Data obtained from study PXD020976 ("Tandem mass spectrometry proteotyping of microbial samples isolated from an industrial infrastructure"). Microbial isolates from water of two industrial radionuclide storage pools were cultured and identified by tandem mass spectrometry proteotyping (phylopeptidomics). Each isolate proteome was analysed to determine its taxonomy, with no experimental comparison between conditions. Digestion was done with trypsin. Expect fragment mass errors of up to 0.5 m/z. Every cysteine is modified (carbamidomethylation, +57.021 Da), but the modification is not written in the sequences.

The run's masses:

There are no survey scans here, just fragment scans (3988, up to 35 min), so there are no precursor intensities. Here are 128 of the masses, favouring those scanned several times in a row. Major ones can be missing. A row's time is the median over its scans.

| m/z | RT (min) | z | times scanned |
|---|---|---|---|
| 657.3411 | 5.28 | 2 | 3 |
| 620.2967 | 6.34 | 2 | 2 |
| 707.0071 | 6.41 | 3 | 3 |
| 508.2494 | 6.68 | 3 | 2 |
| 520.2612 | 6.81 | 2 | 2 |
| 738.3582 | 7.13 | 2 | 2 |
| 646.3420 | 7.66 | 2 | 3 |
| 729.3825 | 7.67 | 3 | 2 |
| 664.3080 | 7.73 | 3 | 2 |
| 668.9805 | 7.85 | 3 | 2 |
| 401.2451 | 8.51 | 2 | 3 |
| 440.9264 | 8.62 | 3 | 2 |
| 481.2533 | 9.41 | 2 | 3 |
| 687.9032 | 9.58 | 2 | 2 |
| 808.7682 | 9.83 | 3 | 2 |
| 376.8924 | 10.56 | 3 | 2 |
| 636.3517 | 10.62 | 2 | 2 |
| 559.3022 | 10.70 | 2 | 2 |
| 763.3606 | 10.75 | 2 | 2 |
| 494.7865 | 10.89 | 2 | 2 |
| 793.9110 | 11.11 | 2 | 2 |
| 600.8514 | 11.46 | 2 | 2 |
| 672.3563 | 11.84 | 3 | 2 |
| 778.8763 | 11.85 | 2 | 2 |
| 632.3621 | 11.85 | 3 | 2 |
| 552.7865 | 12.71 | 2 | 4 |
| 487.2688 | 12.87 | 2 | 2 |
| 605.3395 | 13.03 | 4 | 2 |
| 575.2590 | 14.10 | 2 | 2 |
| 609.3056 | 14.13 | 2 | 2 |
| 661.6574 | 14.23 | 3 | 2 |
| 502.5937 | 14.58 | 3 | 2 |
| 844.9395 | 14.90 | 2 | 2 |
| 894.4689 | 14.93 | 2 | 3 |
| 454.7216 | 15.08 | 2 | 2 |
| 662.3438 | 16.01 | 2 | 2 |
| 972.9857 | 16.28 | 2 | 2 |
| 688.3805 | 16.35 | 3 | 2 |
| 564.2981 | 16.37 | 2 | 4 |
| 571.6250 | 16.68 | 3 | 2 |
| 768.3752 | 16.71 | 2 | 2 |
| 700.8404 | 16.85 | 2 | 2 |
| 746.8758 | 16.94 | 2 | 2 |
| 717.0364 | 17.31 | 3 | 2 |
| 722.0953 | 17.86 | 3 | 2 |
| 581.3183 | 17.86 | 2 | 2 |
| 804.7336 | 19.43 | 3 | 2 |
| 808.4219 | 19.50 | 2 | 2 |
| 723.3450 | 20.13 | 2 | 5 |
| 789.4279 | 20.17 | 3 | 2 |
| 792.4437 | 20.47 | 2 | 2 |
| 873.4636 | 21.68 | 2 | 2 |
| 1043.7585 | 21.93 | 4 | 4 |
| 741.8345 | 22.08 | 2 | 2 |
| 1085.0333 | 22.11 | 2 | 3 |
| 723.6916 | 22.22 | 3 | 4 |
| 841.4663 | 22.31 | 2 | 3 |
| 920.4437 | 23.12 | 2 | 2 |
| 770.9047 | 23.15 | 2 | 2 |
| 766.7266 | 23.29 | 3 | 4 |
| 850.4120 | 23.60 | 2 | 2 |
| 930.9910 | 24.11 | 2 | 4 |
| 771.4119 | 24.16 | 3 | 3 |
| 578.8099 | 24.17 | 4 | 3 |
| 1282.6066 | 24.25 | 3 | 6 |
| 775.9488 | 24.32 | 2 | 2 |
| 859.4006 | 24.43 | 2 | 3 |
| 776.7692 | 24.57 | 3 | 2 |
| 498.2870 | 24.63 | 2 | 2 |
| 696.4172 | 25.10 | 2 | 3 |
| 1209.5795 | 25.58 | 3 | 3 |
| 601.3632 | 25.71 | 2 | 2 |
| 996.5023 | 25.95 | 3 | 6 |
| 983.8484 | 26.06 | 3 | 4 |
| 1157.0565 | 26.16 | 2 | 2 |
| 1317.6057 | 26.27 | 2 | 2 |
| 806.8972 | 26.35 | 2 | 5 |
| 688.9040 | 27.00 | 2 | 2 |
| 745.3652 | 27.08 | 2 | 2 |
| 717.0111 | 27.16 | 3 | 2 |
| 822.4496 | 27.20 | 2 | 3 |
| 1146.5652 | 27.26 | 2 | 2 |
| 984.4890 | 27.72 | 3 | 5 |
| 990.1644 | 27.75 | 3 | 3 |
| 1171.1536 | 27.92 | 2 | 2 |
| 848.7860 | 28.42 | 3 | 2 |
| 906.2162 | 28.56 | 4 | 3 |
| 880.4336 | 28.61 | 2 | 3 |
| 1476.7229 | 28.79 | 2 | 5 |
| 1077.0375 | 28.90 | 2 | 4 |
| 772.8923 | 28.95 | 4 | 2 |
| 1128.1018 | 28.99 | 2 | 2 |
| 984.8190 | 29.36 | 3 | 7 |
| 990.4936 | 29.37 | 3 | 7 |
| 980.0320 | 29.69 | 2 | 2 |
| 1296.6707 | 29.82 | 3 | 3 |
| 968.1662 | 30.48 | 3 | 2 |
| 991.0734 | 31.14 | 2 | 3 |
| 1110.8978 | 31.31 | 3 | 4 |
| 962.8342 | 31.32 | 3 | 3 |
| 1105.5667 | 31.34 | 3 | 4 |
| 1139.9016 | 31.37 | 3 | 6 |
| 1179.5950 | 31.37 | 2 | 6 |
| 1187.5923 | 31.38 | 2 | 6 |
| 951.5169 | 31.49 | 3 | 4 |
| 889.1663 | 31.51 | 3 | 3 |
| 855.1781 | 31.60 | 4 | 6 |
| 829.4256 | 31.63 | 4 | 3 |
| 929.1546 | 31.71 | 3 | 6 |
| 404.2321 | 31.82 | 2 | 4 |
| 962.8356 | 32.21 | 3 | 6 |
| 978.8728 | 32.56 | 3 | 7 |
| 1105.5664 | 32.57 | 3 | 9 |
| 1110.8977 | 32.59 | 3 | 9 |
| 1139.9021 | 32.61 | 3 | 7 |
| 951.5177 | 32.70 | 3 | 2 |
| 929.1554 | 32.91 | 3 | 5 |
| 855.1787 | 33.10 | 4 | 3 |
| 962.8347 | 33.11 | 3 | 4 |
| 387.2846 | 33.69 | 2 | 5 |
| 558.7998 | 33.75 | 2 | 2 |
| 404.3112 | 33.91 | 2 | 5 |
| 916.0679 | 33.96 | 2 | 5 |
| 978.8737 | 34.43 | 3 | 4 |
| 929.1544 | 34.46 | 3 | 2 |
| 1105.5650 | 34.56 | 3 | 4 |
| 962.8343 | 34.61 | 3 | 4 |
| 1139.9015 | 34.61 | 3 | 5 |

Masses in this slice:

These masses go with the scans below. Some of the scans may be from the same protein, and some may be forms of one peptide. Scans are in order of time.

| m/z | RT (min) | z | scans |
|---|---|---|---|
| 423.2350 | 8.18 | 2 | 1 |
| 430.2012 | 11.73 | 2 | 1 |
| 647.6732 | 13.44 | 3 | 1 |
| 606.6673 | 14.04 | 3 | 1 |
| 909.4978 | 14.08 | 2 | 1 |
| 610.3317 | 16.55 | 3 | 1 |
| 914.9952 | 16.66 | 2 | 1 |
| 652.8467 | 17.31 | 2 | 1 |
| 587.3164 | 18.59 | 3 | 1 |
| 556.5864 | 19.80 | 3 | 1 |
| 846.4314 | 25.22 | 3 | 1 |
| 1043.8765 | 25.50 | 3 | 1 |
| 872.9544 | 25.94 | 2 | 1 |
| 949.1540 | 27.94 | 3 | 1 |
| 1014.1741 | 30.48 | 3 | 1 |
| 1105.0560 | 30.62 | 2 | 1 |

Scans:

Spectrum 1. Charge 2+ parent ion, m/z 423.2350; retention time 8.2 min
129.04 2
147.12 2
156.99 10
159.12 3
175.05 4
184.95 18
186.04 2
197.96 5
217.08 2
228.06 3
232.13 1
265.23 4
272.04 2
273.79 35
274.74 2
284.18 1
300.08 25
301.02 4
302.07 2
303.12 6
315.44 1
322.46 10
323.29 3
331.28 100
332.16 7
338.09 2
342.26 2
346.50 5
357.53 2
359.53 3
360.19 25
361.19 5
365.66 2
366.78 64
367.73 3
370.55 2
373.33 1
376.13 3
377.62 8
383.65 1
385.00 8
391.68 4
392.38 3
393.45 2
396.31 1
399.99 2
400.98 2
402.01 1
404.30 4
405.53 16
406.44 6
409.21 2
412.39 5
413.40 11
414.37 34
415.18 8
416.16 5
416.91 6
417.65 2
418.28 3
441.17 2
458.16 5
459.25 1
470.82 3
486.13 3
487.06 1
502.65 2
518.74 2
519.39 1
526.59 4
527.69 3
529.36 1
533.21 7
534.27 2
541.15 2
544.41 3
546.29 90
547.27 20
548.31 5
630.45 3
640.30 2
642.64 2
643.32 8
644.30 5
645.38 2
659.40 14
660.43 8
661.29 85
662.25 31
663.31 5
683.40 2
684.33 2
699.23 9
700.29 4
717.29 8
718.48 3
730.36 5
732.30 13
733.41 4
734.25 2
Interpretation: LADWGRK, 99%
From: Adenosylhomocysteinase (ahcY, A0A7X2HQ04, Ralstonia pickettii)
Labelled peaks: 156.99 (a2), 159.12 (imm W), 184.95 (b2), 273.79 (y4²⁺), 300.08 (b3), 303.12 (y2), 331.28 (y5²⁺), 360.19 (y3), 361.19 (y3+i), 366.78 (y6²⁺), 414.37 (p-H2O²⁺), 486.13 (b4), 546.29 (y4), 547.27 (y4+i), 643.32 (y5-H2O), 661.29 (y5), 662.25 (y5+i), 699.23 (b6), 700.29 (b6+i), 732.30 (y6), 733.41 (y6+i)

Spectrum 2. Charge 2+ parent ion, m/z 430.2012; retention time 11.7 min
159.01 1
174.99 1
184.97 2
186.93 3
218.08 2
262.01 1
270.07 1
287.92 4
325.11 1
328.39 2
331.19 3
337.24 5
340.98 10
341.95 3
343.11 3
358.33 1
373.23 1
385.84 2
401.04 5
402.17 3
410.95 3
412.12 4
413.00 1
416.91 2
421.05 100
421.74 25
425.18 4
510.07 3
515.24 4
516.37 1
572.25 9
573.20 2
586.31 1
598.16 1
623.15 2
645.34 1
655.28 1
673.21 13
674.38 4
Interpretation: DATFYSR, 85%
From: Adenosylhomocysteinase (ahcY, A0A7X2HQ04, Ralstonia pickettii)
Labelled peaks: 186.93 (b2), 287.92 (b3), 337.24 (y5²⁺), 421.05 (p-H2O²⁺), 425.18 (y3), 572.25 (y4), 573.20 (y4+i), 673.21 (y5), 674.38 (y5+i)

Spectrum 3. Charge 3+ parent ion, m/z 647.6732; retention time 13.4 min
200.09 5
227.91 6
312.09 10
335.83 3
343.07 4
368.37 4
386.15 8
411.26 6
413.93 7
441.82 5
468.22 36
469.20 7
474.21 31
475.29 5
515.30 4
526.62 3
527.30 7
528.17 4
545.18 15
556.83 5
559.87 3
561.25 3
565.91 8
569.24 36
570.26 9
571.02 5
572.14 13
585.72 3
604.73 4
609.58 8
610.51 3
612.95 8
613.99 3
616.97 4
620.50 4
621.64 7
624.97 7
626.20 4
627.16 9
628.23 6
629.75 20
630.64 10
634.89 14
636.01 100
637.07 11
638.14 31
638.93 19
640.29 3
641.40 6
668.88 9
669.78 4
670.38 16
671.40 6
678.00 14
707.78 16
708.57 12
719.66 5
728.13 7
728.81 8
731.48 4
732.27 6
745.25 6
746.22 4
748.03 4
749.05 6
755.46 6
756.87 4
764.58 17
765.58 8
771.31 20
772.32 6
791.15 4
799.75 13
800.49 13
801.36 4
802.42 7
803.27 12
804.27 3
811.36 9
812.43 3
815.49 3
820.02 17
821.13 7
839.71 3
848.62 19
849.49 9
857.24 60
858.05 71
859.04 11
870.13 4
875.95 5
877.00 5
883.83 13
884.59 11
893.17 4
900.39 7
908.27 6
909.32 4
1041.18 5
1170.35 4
Interpretation: NLDAIKGVTEETTTGVHR, 99%
From: Adenosylhomocysteinase (ahcY, A0A7X2HQ04, Ralstonia pickettii)
Labelled peaks: 200.09 (a2), 312.09 (y2), 343.07 (b3), 386.15 (y7²⁺ or a4), 411.26 (y3), 468.22 (y4), 469.20 (y4+i), 515.30 (y9²⁺), 527.30 (b5), 565.91 (y10²⁺), 569.24 (y5), 570.26 (y5+i), 572.14 (y16³⁺), 634.89 (y12-H2O²⁺), 636.01 (b12²⁺), 670.38 (y6), 671.40 (y6+i), 678.00 (b13-H2O²⁺), 707.78 (y13²⁺), 764.58 (y14²⁺), 771.31 (y7), 772.32 (y7+i), 799.75 (y15²⁺), 811.36 (b8), 812.43 (b8+i), 815.49 (b16²⁺), 848.62 (y16-H2O²⁺), 857.24 (y16²⁺), 883.83 (b17²⁺), 900.39 (y8)

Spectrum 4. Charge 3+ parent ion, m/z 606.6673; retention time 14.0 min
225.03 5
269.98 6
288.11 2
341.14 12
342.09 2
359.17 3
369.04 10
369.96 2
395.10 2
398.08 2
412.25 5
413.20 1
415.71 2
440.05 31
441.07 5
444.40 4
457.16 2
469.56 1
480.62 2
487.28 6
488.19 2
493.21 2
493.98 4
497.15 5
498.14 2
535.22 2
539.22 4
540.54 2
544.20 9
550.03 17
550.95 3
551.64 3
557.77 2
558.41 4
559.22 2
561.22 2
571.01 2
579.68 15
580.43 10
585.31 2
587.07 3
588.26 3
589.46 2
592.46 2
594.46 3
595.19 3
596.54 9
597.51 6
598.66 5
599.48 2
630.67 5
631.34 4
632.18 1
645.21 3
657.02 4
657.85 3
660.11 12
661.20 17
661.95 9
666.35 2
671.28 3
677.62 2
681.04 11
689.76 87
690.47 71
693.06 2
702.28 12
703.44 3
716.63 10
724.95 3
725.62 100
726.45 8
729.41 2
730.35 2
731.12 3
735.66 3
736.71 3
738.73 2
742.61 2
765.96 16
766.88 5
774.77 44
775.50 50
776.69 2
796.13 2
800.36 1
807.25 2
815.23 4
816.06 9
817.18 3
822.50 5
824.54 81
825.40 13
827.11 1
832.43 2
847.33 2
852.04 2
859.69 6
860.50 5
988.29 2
Interpretation: VAVVAGYGDVGKGSAQALR, 99%
From: Adenosylhomocysteinase (ahcY, A0A7X2HQ04, Ralstonia pickettii)
Labelled peaks: 341.14 (y3-H2O or a4), 369.04 (b4), 369.96 (b4+i), 440.05 (b5), 441.07 (b5+i), 497.15 (b6), 498.14 (b6+i), 579.68 (y12²⁺), 630.67 (b14²⁺), 645.21 (y6), 660.11 (b7), 661.20 (y13²⁺), 689.76 (y14²⁺), 702.28 (y7), 703.44 (y7+i), 725.62 (y15²⁺), 730.35 (b16²⁺), 765.96 (b17²⁺ or y16-H2O²⁺), 774.77 (y16²⁺), 824.54 (y17²⁺)

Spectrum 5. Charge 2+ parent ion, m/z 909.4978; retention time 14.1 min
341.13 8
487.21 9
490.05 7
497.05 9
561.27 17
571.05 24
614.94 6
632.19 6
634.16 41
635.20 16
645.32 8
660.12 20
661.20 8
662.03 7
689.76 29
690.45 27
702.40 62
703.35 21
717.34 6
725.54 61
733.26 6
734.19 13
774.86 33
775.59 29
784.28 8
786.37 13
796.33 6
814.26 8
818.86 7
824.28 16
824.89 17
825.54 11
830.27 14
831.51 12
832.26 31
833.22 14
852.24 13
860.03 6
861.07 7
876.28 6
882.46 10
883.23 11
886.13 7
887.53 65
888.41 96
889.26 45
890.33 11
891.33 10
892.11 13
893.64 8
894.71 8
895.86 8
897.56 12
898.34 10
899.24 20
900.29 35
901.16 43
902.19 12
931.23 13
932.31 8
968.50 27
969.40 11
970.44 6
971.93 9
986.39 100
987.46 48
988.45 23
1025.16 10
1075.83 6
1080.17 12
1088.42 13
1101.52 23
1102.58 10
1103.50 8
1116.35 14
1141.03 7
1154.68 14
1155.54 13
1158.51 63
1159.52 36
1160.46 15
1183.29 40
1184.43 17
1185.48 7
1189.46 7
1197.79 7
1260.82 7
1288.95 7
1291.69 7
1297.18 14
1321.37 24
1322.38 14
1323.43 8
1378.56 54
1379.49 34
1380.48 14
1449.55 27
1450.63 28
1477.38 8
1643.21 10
Same neutral mass as scan 4, at another charge and at about the same time. Recurring here: scan 4's b6, b7, y6, y7, y14²⁺, y15²⁺, y16²⁺ and y17²⁺.
Interpretation: VAVVAGYGDVGKGSAQALR, 99%
From: Adenosylhomocysteinase (ahcY, A0A7X2HQ04, Ralstonia pickettii)
Labelled peaks: 487.21 (y4), 497.05 (b6), 632.19 (a7), 645.32 (y6), 660.12 (b7), 689.76 (y14²⁺), 702.40 (y7), 703.35 (y7+i), 717.34 (b8), 725.54 (y15²⁺), 774.86 (y16²⁺), 814.26 (b9-H2O), 824.28 (y17²⁺), 830.27 (y8), 832.26 (b9), 833.22 (b9+i), 860.03 (y18²⁺), 887.53 (y9), 900.29 (p-H2O²⁺), 901.16 (p-NH3²⁺), 931.23 (b10), 932.31 (b10+i), 968.50 (y10-H2O), 969.40 (y10-H2O+i), 986.39 (y10), 987.46 (y10+i), 1101.52 (y11), 1102.58 (y11+i), 1116.35 (b12), 1158.51 (y12), 1159.52 (y12+i), 1321.37 (y13), 1322.38 (y13+i), 1378.56 (y14), 1379.49 (y14+i), 1449.55 (y15), 1450.63 (y15+i)

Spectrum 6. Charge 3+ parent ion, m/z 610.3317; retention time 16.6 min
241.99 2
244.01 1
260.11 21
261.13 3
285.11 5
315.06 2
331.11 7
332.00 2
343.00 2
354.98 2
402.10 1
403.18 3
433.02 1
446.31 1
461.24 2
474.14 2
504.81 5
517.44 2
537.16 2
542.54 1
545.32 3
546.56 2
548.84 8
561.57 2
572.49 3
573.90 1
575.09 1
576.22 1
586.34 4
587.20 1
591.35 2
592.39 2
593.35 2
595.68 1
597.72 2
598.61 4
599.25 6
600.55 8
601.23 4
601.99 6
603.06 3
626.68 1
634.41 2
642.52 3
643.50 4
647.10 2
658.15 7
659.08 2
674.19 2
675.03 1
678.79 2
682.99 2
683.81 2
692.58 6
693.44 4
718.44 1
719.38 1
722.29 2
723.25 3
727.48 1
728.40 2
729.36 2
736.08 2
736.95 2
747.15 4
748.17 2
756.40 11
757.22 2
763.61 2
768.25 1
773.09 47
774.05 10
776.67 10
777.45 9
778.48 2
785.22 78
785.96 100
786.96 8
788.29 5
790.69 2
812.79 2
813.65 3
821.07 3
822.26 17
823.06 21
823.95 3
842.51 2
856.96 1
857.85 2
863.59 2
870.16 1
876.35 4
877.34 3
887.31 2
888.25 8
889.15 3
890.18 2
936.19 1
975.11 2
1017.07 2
Interpretation: NAVTELKHDYLVADIK, 99%
From: Adenosylhomocysteinase (ahcY, A0A7X2HQ04, Ralstonia pickettii)
Labelled peaks: 260.11 (y2), 285.11 (b3), 504.81 (b9²⁺), 545.32 (y5), 586.34 (b10²⁺), 601.23 (y10²⁺), 756.40 (b7), 757.22 (b7+i), 773.09 (y13²⁺), 785.22 (b14²⁺), 822.26 (y14²⁺)

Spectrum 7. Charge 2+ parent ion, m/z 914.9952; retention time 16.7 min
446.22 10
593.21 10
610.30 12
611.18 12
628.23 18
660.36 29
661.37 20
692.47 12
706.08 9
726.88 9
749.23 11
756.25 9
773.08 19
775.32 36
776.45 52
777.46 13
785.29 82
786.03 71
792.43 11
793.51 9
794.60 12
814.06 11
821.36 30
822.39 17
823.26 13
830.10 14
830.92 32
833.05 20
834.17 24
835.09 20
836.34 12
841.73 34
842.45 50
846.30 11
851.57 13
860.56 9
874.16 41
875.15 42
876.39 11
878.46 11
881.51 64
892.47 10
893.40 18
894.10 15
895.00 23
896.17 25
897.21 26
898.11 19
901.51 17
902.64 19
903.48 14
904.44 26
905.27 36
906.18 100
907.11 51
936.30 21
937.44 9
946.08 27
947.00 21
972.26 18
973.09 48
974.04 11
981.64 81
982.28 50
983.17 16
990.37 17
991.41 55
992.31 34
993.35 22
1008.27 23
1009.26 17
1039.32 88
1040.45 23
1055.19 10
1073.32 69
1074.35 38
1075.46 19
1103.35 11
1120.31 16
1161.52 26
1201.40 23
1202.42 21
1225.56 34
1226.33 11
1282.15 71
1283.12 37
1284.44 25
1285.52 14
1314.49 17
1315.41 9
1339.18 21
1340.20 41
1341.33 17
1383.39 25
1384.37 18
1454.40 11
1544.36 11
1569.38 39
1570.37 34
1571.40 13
Interpretation: NAVTELKHDYLVADIK, 99%
From: Adenosylhomocysteinase (ahcY, A0A7X2HQ04, Ralstonia pickettii)
Labelled peaks: 446.22 (y4), 610.30 (b6-H2O), 611.18 (b6-NH3), 628.23 (b6), 756.25 (b7), 773.08 (y13²⁺), 821.36 (y7), 822.39 (y7+i), 893.40 (b8), 906.18 (p-H2O²⁺), 1073.32 (y9), 1074.35 (y9+i)

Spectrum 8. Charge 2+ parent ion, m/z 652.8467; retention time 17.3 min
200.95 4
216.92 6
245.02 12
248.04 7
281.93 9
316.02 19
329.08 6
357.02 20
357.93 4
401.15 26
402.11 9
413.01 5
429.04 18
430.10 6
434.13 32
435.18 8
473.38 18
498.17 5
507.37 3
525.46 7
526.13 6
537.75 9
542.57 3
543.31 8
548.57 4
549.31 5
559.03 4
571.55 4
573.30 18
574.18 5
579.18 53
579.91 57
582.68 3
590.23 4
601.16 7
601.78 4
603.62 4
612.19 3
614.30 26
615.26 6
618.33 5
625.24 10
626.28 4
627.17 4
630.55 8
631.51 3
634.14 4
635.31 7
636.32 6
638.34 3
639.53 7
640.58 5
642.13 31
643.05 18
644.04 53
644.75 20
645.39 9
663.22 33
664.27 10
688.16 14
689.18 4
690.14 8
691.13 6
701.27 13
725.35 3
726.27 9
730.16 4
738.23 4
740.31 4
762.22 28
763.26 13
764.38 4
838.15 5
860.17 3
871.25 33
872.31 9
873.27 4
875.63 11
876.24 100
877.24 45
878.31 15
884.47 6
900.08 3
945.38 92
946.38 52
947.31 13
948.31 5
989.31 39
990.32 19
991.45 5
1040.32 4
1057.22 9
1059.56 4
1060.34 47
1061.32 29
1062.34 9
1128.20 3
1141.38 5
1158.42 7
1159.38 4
Interpretation: FPAINVNDSVTK, 99%
From: Adenosylhomocysteinase (ahcY, A0A7X2HQ04, Ralstonia pickettii)
Labelled peaks: 216.92 (a2), 245.02 (b2), 248.04 (y2), 316.02 (b3), 329.08 (y3-H2O), 401.15 (a4), 429.04 (b4), 430.10 (b4+i), 434.13 (y4), 435.18 (y4+i), 526.13 (b5-NH3), 579.18 (y11²⁺), 625.24 (b6-NH3), 626.28 (b6-NH3+i), 642.13 (b6), 644.04 (p-H2O²⁺), 663.22 (y6), 664.27 (y6+i), 738.23 (b7-H2O), 762.22 (y7), 763.26 (y7+i), 871.25 (b8), 872.31 (b8+i), 876.24 (y8), 877.24 (y8+i), 989.31 (y9), 990.32 (y9+i), 1040.32 (b10-NH3), 1057.22 (b10), 1060.34 (y10), 1061.32 (y10+i), 1141.38 (b11-NH3), 1158.42 (b11), 1159.38 (b11+i)

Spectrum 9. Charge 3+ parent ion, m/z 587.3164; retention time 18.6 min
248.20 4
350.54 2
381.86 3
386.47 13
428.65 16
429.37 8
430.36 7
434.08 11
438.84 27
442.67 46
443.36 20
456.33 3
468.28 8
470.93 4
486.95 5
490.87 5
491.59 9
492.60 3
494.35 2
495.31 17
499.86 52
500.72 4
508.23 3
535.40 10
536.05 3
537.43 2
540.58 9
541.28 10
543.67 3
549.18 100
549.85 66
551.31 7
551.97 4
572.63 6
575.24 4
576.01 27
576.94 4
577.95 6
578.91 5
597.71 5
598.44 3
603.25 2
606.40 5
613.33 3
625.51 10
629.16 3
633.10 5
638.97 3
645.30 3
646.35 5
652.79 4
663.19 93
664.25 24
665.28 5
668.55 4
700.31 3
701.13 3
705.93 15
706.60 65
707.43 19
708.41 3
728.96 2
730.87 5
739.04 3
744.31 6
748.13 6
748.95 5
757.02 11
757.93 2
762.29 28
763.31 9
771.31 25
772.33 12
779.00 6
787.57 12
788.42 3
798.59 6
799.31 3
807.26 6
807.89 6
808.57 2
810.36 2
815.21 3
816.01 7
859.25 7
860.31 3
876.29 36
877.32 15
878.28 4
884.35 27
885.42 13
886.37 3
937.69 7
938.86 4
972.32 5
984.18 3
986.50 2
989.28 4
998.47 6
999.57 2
Relative to scan 8, this peptide measures about 455.25 Da heavier. Recurring here: that scan's y4, y6, y7 and y8. Shifted by that mass: scan 8's b2 to 700.31 (b6 here), b3 to 771.31 (b7 here), b4 to 884.35 (b8 here).
Interpretation: GELRFPAINVNDSVTK, 99%
From: Adenosylhomocysteinase (ahcY, A0A7X2HQ04, Ralstonia pickettii)
Labelled peaks: 434.08 (y4), 438.84 (y8²⁺), 442.67 (b8²⁺), 495.31 (y9²⁺), 499.86 (b9²⁺), 549.18 (y5), 603.25 (b5), 663.19 (y6), 664.25 (y6+i), 700.31 (b6), 744.31 (y7-H2O), 757.02 (b14²⁺), 762.29 (y7), 763.31 (y7+i), 771.31 (b7), 772.33 (b7+i), 787.57 (y14²⁺), 876.29 (y8), 877.32 (y8+i), 884.35 (b8), 885.42 (b8+i), 998.47 (b9), 999.57 (b9+i)

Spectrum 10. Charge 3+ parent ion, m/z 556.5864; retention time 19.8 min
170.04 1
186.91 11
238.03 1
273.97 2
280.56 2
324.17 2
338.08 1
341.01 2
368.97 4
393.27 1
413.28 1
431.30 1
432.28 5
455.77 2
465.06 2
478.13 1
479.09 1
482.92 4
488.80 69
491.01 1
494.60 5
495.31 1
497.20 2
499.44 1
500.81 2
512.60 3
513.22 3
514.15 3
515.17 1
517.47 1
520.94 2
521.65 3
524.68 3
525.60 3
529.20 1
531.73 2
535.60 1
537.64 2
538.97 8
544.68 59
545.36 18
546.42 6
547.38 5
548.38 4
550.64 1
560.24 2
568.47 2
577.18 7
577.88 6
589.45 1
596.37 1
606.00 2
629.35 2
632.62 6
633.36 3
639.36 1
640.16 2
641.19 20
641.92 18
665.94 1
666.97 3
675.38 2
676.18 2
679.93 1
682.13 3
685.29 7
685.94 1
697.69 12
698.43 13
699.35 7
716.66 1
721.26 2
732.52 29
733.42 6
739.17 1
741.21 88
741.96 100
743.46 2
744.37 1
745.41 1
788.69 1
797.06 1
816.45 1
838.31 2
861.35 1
Interpretation: GESLQEYWDFTHR, 99%
From: Adenosylhomocysteinase (ahcY, A0A7X2HQ04, Ralstonia pickettii)
Labelled peaks: 186.91 (b2), 560.24 (y4), 577.18 (y8²⁺), 641.19 (y9²⁺), 675.38 (y5), 697.69 (y10²⁺), 732.52 (y11-H2O²⁺), 741.21 (y11²⁺)

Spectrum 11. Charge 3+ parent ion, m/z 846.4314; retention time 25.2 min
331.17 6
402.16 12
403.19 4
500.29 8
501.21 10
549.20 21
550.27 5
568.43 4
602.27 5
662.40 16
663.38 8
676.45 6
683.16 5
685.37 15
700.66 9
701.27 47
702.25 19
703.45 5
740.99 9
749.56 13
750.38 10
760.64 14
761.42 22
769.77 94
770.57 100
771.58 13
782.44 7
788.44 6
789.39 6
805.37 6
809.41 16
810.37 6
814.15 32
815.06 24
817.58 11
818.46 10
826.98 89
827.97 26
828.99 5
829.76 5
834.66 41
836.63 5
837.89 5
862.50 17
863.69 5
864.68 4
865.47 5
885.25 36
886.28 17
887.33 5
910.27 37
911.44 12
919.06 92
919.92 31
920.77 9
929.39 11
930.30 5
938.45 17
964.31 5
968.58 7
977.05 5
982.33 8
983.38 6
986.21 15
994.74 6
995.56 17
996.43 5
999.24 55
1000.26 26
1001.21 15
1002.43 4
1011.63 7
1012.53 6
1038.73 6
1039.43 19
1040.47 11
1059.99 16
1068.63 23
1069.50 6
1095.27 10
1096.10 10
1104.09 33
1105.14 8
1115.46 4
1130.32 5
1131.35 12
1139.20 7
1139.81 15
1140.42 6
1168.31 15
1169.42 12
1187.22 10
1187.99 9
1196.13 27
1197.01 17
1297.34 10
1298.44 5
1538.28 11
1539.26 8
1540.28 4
Interpretation: AEKDASVLANPGSEEETFLFAAIK, 99%
From: Adenosylhomocysteinase (ahcY, A0A7X2HQ04, Ralstonia pickettii)
Labelled peaks: 331.17 (y3), 402.16 (y4), 403.19 (y4+i), 500.29 (b10²⁺), 549.20 (y5), 550.27 (y5+i), 602.27 (b6), 662.40 (y6), 663.38 (y6+i), 683.16 (b7-H2O), 685.37 (b14²⁺), 701.27 (b7), 702.25 (b7+i), 749.56 (b15²⁺), 769.77 (y14²⁺), 809.41 (y7), 810.37 (y7+i), 814.15 (b8 or b16²⁺), 826.98 (y15²⁺), 862.50 (y16²⁺), 885.25 (b9), 886.28 (b9+i), 910.27 (y8), 911.44 (y8+i), 919.06 (y17²⁺), 929.39 (b18-H2O²⁺), 938.45 (b18²⁺), 968.58 (y18²⁺), 982.33 (b10-NH3), 983.38 (b10-NH3+i), 994.74 (b19²⁺), 999.24 (b10), 1000.26 (b10+i), 1039.43 (y9), 1040.47 (y9+i), 1068.63 (b20²⁺), 1104.09 (b21²⁺), 1139.81 (b22²⁺), 1168.31 (y10), 1169.42 (y10+i), 1196.13 (b23²⁺), 1297.34 (y11), 1298.44 (y11+i)

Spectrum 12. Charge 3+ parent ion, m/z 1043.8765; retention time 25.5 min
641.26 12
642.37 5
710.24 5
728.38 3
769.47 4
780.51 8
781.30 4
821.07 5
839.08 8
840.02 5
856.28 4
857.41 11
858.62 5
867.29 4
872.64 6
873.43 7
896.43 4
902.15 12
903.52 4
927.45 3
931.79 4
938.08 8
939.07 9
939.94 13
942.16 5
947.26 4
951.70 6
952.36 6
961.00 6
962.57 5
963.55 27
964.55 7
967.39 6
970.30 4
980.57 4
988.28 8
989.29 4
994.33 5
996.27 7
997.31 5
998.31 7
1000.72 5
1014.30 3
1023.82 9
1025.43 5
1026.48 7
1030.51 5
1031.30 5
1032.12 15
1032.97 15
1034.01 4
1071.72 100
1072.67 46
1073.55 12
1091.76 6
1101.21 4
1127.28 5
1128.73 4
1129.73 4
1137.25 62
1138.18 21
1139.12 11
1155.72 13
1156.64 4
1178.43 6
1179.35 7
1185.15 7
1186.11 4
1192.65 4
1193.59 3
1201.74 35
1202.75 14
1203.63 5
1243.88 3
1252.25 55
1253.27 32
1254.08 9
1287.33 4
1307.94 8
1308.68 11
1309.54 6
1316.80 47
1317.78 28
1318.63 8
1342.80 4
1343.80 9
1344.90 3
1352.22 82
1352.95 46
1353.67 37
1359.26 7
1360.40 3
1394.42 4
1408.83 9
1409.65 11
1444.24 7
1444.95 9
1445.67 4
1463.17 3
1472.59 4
Interpretation: EIAIAETEMPGLMAIREEFAASQPLKGAR, 99%
From: Adenosylhomocysteinase (ahcY, A0A7X2HQ04, Ralstonia pickettii)
Labelled peaks: 641.26 (y6), 642.37 (y6+i), 728.38 (b7), 769.47 (y7), 780.51 (y14²⁺), 857.41 (b8), 902.15 (y25³⁺), 927.45 (y9), 963.55 (y27³⁺), 988.28 (b9), 989.29 (b9+i), 1071.72 (y20²⁺), 1137.25 (y21²⁺), 1201.74 (y22²⁺), 1252.25 (y23²⁺), 1316.80 (y24²⁺), 1352.22 (y25²⁺), 1408.83 (y26²⁺)

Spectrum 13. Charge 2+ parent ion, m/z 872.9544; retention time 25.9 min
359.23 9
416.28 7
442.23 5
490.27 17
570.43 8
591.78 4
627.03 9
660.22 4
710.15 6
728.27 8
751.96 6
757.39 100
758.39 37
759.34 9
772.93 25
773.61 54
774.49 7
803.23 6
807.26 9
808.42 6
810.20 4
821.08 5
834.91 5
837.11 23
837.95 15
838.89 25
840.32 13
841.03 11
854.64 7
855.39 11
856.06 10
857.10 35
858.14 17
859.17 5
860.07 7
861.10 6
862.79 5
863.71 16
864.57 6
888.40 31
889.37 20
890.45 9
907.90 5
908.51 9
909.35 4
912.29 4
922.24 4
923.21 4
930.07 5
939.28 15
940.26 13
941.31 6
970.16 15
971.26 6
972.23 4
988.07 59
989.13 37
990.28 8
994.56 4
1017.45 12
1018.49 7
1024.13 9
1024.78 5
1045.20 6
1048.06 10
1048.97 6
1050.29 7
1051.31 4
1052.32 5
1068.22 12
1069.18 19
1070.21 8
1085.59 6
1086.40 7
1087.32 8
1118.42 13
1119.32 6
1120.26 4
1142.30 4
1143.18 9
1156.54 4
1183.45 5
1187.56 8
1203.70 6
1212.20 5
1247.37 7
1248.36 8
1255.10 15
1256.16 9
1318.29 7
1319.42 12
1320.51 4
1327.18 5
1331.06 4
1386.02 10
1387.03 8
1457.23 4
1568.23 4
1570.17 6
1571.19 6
Interpretation: EIAIAETEMPGLMAIR, 99%
From: Adenosylhomocysteinase (ahcY, A0A7X2HQ04, Ralstonia pickettii)
Labelled peaks: 359.23 (y3), 490.27 (y4), 627.03 (b6), 660.22 (y6), 728.27 (b7), 751.96 (y14²⁺), 757.39 (y7), 758.39 (y7+i), 857.10 (b8), 858.14 (b8+i), 863.71 (p-H2O²⁺), 888.40 (y8), 889.37 (y8+i), 1017.45 (y9), 1018.49 (y9+i), 1085.59 (b10), 1118.42 (y10), 1119.32 (y10+i)

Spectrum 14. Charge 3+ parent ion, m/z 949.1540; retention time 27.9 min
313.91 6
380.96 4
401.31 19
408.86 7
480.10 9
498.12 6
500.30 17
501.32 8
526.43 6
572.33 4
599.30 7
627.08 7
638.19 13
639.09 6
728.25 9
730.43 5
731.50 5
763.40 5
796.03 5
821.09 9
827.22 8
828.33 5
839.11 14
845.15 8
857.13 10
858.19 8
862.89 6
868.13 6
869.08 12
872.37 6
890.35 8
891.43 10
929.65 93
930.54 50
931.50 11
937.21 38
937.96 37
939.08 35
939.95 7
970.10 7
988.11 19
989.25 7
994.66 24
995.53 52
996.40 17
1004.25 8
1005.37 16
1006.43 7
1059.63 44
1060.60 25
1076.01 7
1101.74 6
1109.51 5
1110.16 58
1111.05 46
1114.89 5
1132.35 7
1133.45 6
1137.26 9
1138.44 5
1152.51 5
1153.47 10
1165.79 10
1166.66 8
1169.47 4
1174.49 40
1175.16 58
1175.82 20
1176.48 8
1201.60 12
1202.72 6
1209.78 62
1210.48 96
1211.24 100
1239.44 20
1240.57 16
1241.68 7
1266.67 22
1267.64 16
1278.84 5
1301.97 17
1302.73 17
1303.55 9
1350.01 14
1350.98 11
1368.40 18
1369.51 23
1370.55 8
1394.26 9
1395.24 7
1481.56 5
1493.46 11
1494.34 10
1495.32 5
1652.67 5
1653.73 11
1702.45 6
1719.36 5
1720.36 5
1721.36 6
Relative to scan 12, this peptide measures about 284.17 Da lighter. Recurring here: that scan's b7. Shifted by that mass, divided by the ion's charge: scan 12's y20²⁺ to 929.65 (y17²⁺ here), y22²⁺ to 1059.63 (y19²⁺ here), y23²⁺ to 1110.16 (y20²⁺ here), y24²⁺ to 1174.49 (y21²⁺ here), y25²⁺ to 1210.48 (y22²⁺ here).
Interpretation: EIAIAETEMPGLMAIREEFAASQPLK, 99%
From: Adenosylhomocysteinase (ahcY, A0A7X2HQ04, Ralstonia pickettii)
Labelled peaks: 498.12 (b5), 572.33 (y5), 599.30 (a6), 728.25 (b7), 730.43 (y13²⁺), 796.03 (y14²⁺), 845.15 (y23³⁺), 929.65 (y17²⁺), 1059.63 (y19²⁺), 1110.16 (y20²⁺), 1165.79 (y21-H2O²⁺), 1174.49 (y21²⁺), 1210.48 (y22²⁺), 1266.67 (y23²⁺), 1301.97 (y24²⁺)

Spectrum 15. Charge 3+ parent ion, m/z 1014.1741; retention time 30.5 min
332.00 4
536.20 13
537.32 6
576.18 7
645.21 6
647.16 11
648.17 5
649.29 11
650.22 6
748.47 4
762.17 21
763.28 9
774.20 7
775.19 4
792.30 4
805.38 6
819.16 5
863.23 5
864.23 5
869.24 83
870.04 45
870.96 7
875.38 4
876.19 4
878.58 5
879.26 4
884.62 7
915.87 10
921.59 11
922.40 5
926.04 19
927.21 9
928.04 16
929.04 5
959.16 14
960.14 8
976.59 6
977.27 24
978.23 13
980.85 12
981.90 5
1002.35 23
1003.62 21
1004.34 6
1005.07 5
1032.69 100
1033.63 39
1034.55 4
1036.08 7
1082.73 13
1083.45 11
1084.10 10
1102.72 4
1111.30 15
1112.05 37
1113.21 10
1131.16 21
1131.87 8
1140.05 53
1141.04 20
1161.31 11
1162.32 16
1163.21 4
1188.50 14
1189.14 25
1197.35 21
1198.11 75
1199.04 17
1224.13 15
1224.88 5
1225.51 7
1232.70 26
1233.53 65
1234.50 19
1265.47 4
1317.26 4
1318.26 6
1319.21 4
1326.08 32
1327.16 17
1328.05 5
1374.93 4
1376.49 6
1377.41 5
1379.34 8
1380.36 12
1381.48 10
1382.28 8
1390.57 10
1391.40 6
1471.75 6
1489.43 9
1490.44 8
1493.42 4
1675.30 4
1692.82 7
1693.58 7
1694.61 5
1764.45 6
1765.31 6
Interpretation: IFEWADGGTPNMILDDGGDATLLLHLGAK, 99%
From: Adenosylhomocysteinase (ahcY, A0A7X2HQ04, Ralstonia pickettii)
Labelled peaks: 647.16 (b5), 648.17 (b5+i), 748.47 (y15²⁺), 762.17 (b6), 763.28 (b6+i), 876.19 (b8), 977.27 (b9), 978.23 (b9+i), 1032.69 (y20²⁺), 1083.45 (y21²⁺), 1112.05 (y22²⁺), 1131.16 (y23-H2O²⁺), 1140.05 (y23²⁺), 1188.50 (b11), 1224.13 (y25-H2O²⁺), 1233.53 (y25²⁺), 1326.08 (y26²⁺), 1390.57 (y27²⁺)

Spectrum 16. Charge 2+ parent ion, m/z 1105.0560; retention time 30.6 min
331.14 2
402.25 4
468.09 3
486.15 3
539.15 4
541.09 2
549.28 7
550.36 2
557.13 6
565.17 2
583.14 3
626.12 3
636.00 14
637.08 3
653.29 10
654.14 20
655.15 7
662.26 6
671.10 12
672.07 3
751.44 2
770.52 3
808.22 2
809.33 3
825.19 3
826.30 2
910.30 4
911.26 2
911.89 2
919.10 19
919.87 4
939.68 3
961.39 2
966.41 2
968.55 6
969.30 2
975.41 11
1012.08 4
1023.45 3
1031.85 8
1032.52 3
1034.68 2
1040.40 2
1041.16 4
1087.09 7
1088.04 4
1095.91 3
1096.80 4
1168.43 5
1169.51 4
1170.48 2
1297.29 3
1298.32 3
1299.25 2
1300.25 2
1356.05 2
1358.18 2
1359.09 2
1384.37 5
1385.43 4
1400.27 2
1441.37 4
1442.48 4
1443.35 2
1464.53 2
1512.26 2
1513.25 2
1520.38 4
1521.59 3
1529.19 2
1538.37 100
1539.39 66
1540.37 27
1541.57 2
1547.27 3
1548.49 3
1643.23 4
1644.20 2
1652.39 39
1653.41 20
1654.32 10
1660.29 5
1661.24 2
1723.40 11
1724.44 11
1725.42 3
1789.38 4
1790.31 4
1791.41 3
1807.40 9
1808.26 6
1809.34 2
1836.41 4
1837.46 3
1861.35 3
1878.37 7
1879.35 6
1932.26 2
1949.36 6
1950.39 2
Compared with scan 11, the neutral mass is about 328.17 Da lighter. The peaks in common include that scan's y4, y5, y6, y7, y8, y10 and y17²⁺. Shifted by that mass: that scan's b9 to 557.13 (b6 here), b10 to 671.10 (b7 here).
Interpretation: DASVLANPGSEEETFLFAAIK, 99%
From: Adenosylhomocysteinase (ahcY, A0A7X2HQ04, Ralstonia pickettii)
Labelled peaks: 402.25 (y4), 468.09 (b5-H2O), 486.15 (b5), 539.15 (b6-H2O), 549.28 (y5), 550.36 (y5+i), 557.13 (b6), 653.29 (b7-H2O), 654.14 (b7-NH3), 655.15 (b7-NH3+i), 662.26 (y6), 671.10 (b7), 672.07 (b7+i), 808.22 (b9-NH3), 809.33 (y7), 825.19 (b9), 826.30 (b9+i), 910.30 (y8), 911.26 (y8+i), 919.10 (y17²⁺), 1041.16 (b11), 1095.91 (p-H2O²⁺), 1168.43 (y10), 1169.51 (y10+i), 1384.37 (y12), 1385.43 (y12+i), 1400.27 (b14), 1441.37 (y13), 1442.48 (y13+i), 1538.37 (y14), 1539.39 (y14+i), 1652.39 (y15), 1653.41 (y15+i), 1723.40 (y16), 1724.44 (y16+i), 1807.40 (b17), 1808.26 (b17+i)

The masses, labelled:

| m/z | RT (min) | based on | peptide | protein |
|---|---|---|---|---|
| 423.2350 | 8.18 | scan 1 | LADWGRK | ahcY |
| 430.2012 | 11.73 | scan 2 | DATFYSR | ahcY |
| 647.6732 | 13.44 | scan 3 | NLDAIKGVTEETTTGVHR | ahcY |
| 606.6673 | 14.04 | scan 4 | VAVVAGYGDVGKGSAQALR | ahcY |
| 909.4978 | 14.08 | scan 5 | VAVVAGYGDVGKGSAQALR | ahcY |
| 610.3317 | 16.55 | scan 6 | NAVTELKHDYLVADIK | ahcY |
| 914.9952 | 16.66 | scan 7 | NAVTELKHDYLVADIK | ahcY |
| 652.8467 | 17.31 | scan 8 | FPAINVNDSVTK | ahcY |
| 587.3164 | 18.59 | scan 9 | GELRFPAINVNDSVTK | ahcY |
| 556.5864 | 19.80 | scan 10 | GESLQEYWDFTHR | ahcY |
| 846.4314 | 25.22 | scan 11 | AEKDASVLANPGSEEETFLFAAIK | ahcY |
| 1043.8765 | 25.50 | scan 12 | EIAIAETEMPGLMAIREEFAASQPLKGAR | ahcY |
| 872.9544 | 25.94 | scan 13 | EIAIAETEMPGLMAIR | ahcY |
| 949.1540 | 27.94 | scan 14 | EIAIAETEMPGLMAIREEFAASQPLK | ahcY |
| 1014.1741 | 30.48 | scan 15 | IFEWADGGTPNMILDDGGDATLLLHLGAK | ahcY |
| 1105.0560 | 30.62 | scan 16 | DASVLANPGSEEETFLFAAIK | ahcY |

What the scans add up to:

- Scans 1, 2, 3, 4, 5, 6, 7, 8, 9, 10, 11, 12, 13, 14, 15 and 16: 14 peptides of Adenosylhomocysteinase (ahcY, A0A7X2HQ04, Ralstonia pickettii). These scans cover residues 2-53, 108-173, 179-203, 211-226 and 255-273 of its 474 residues.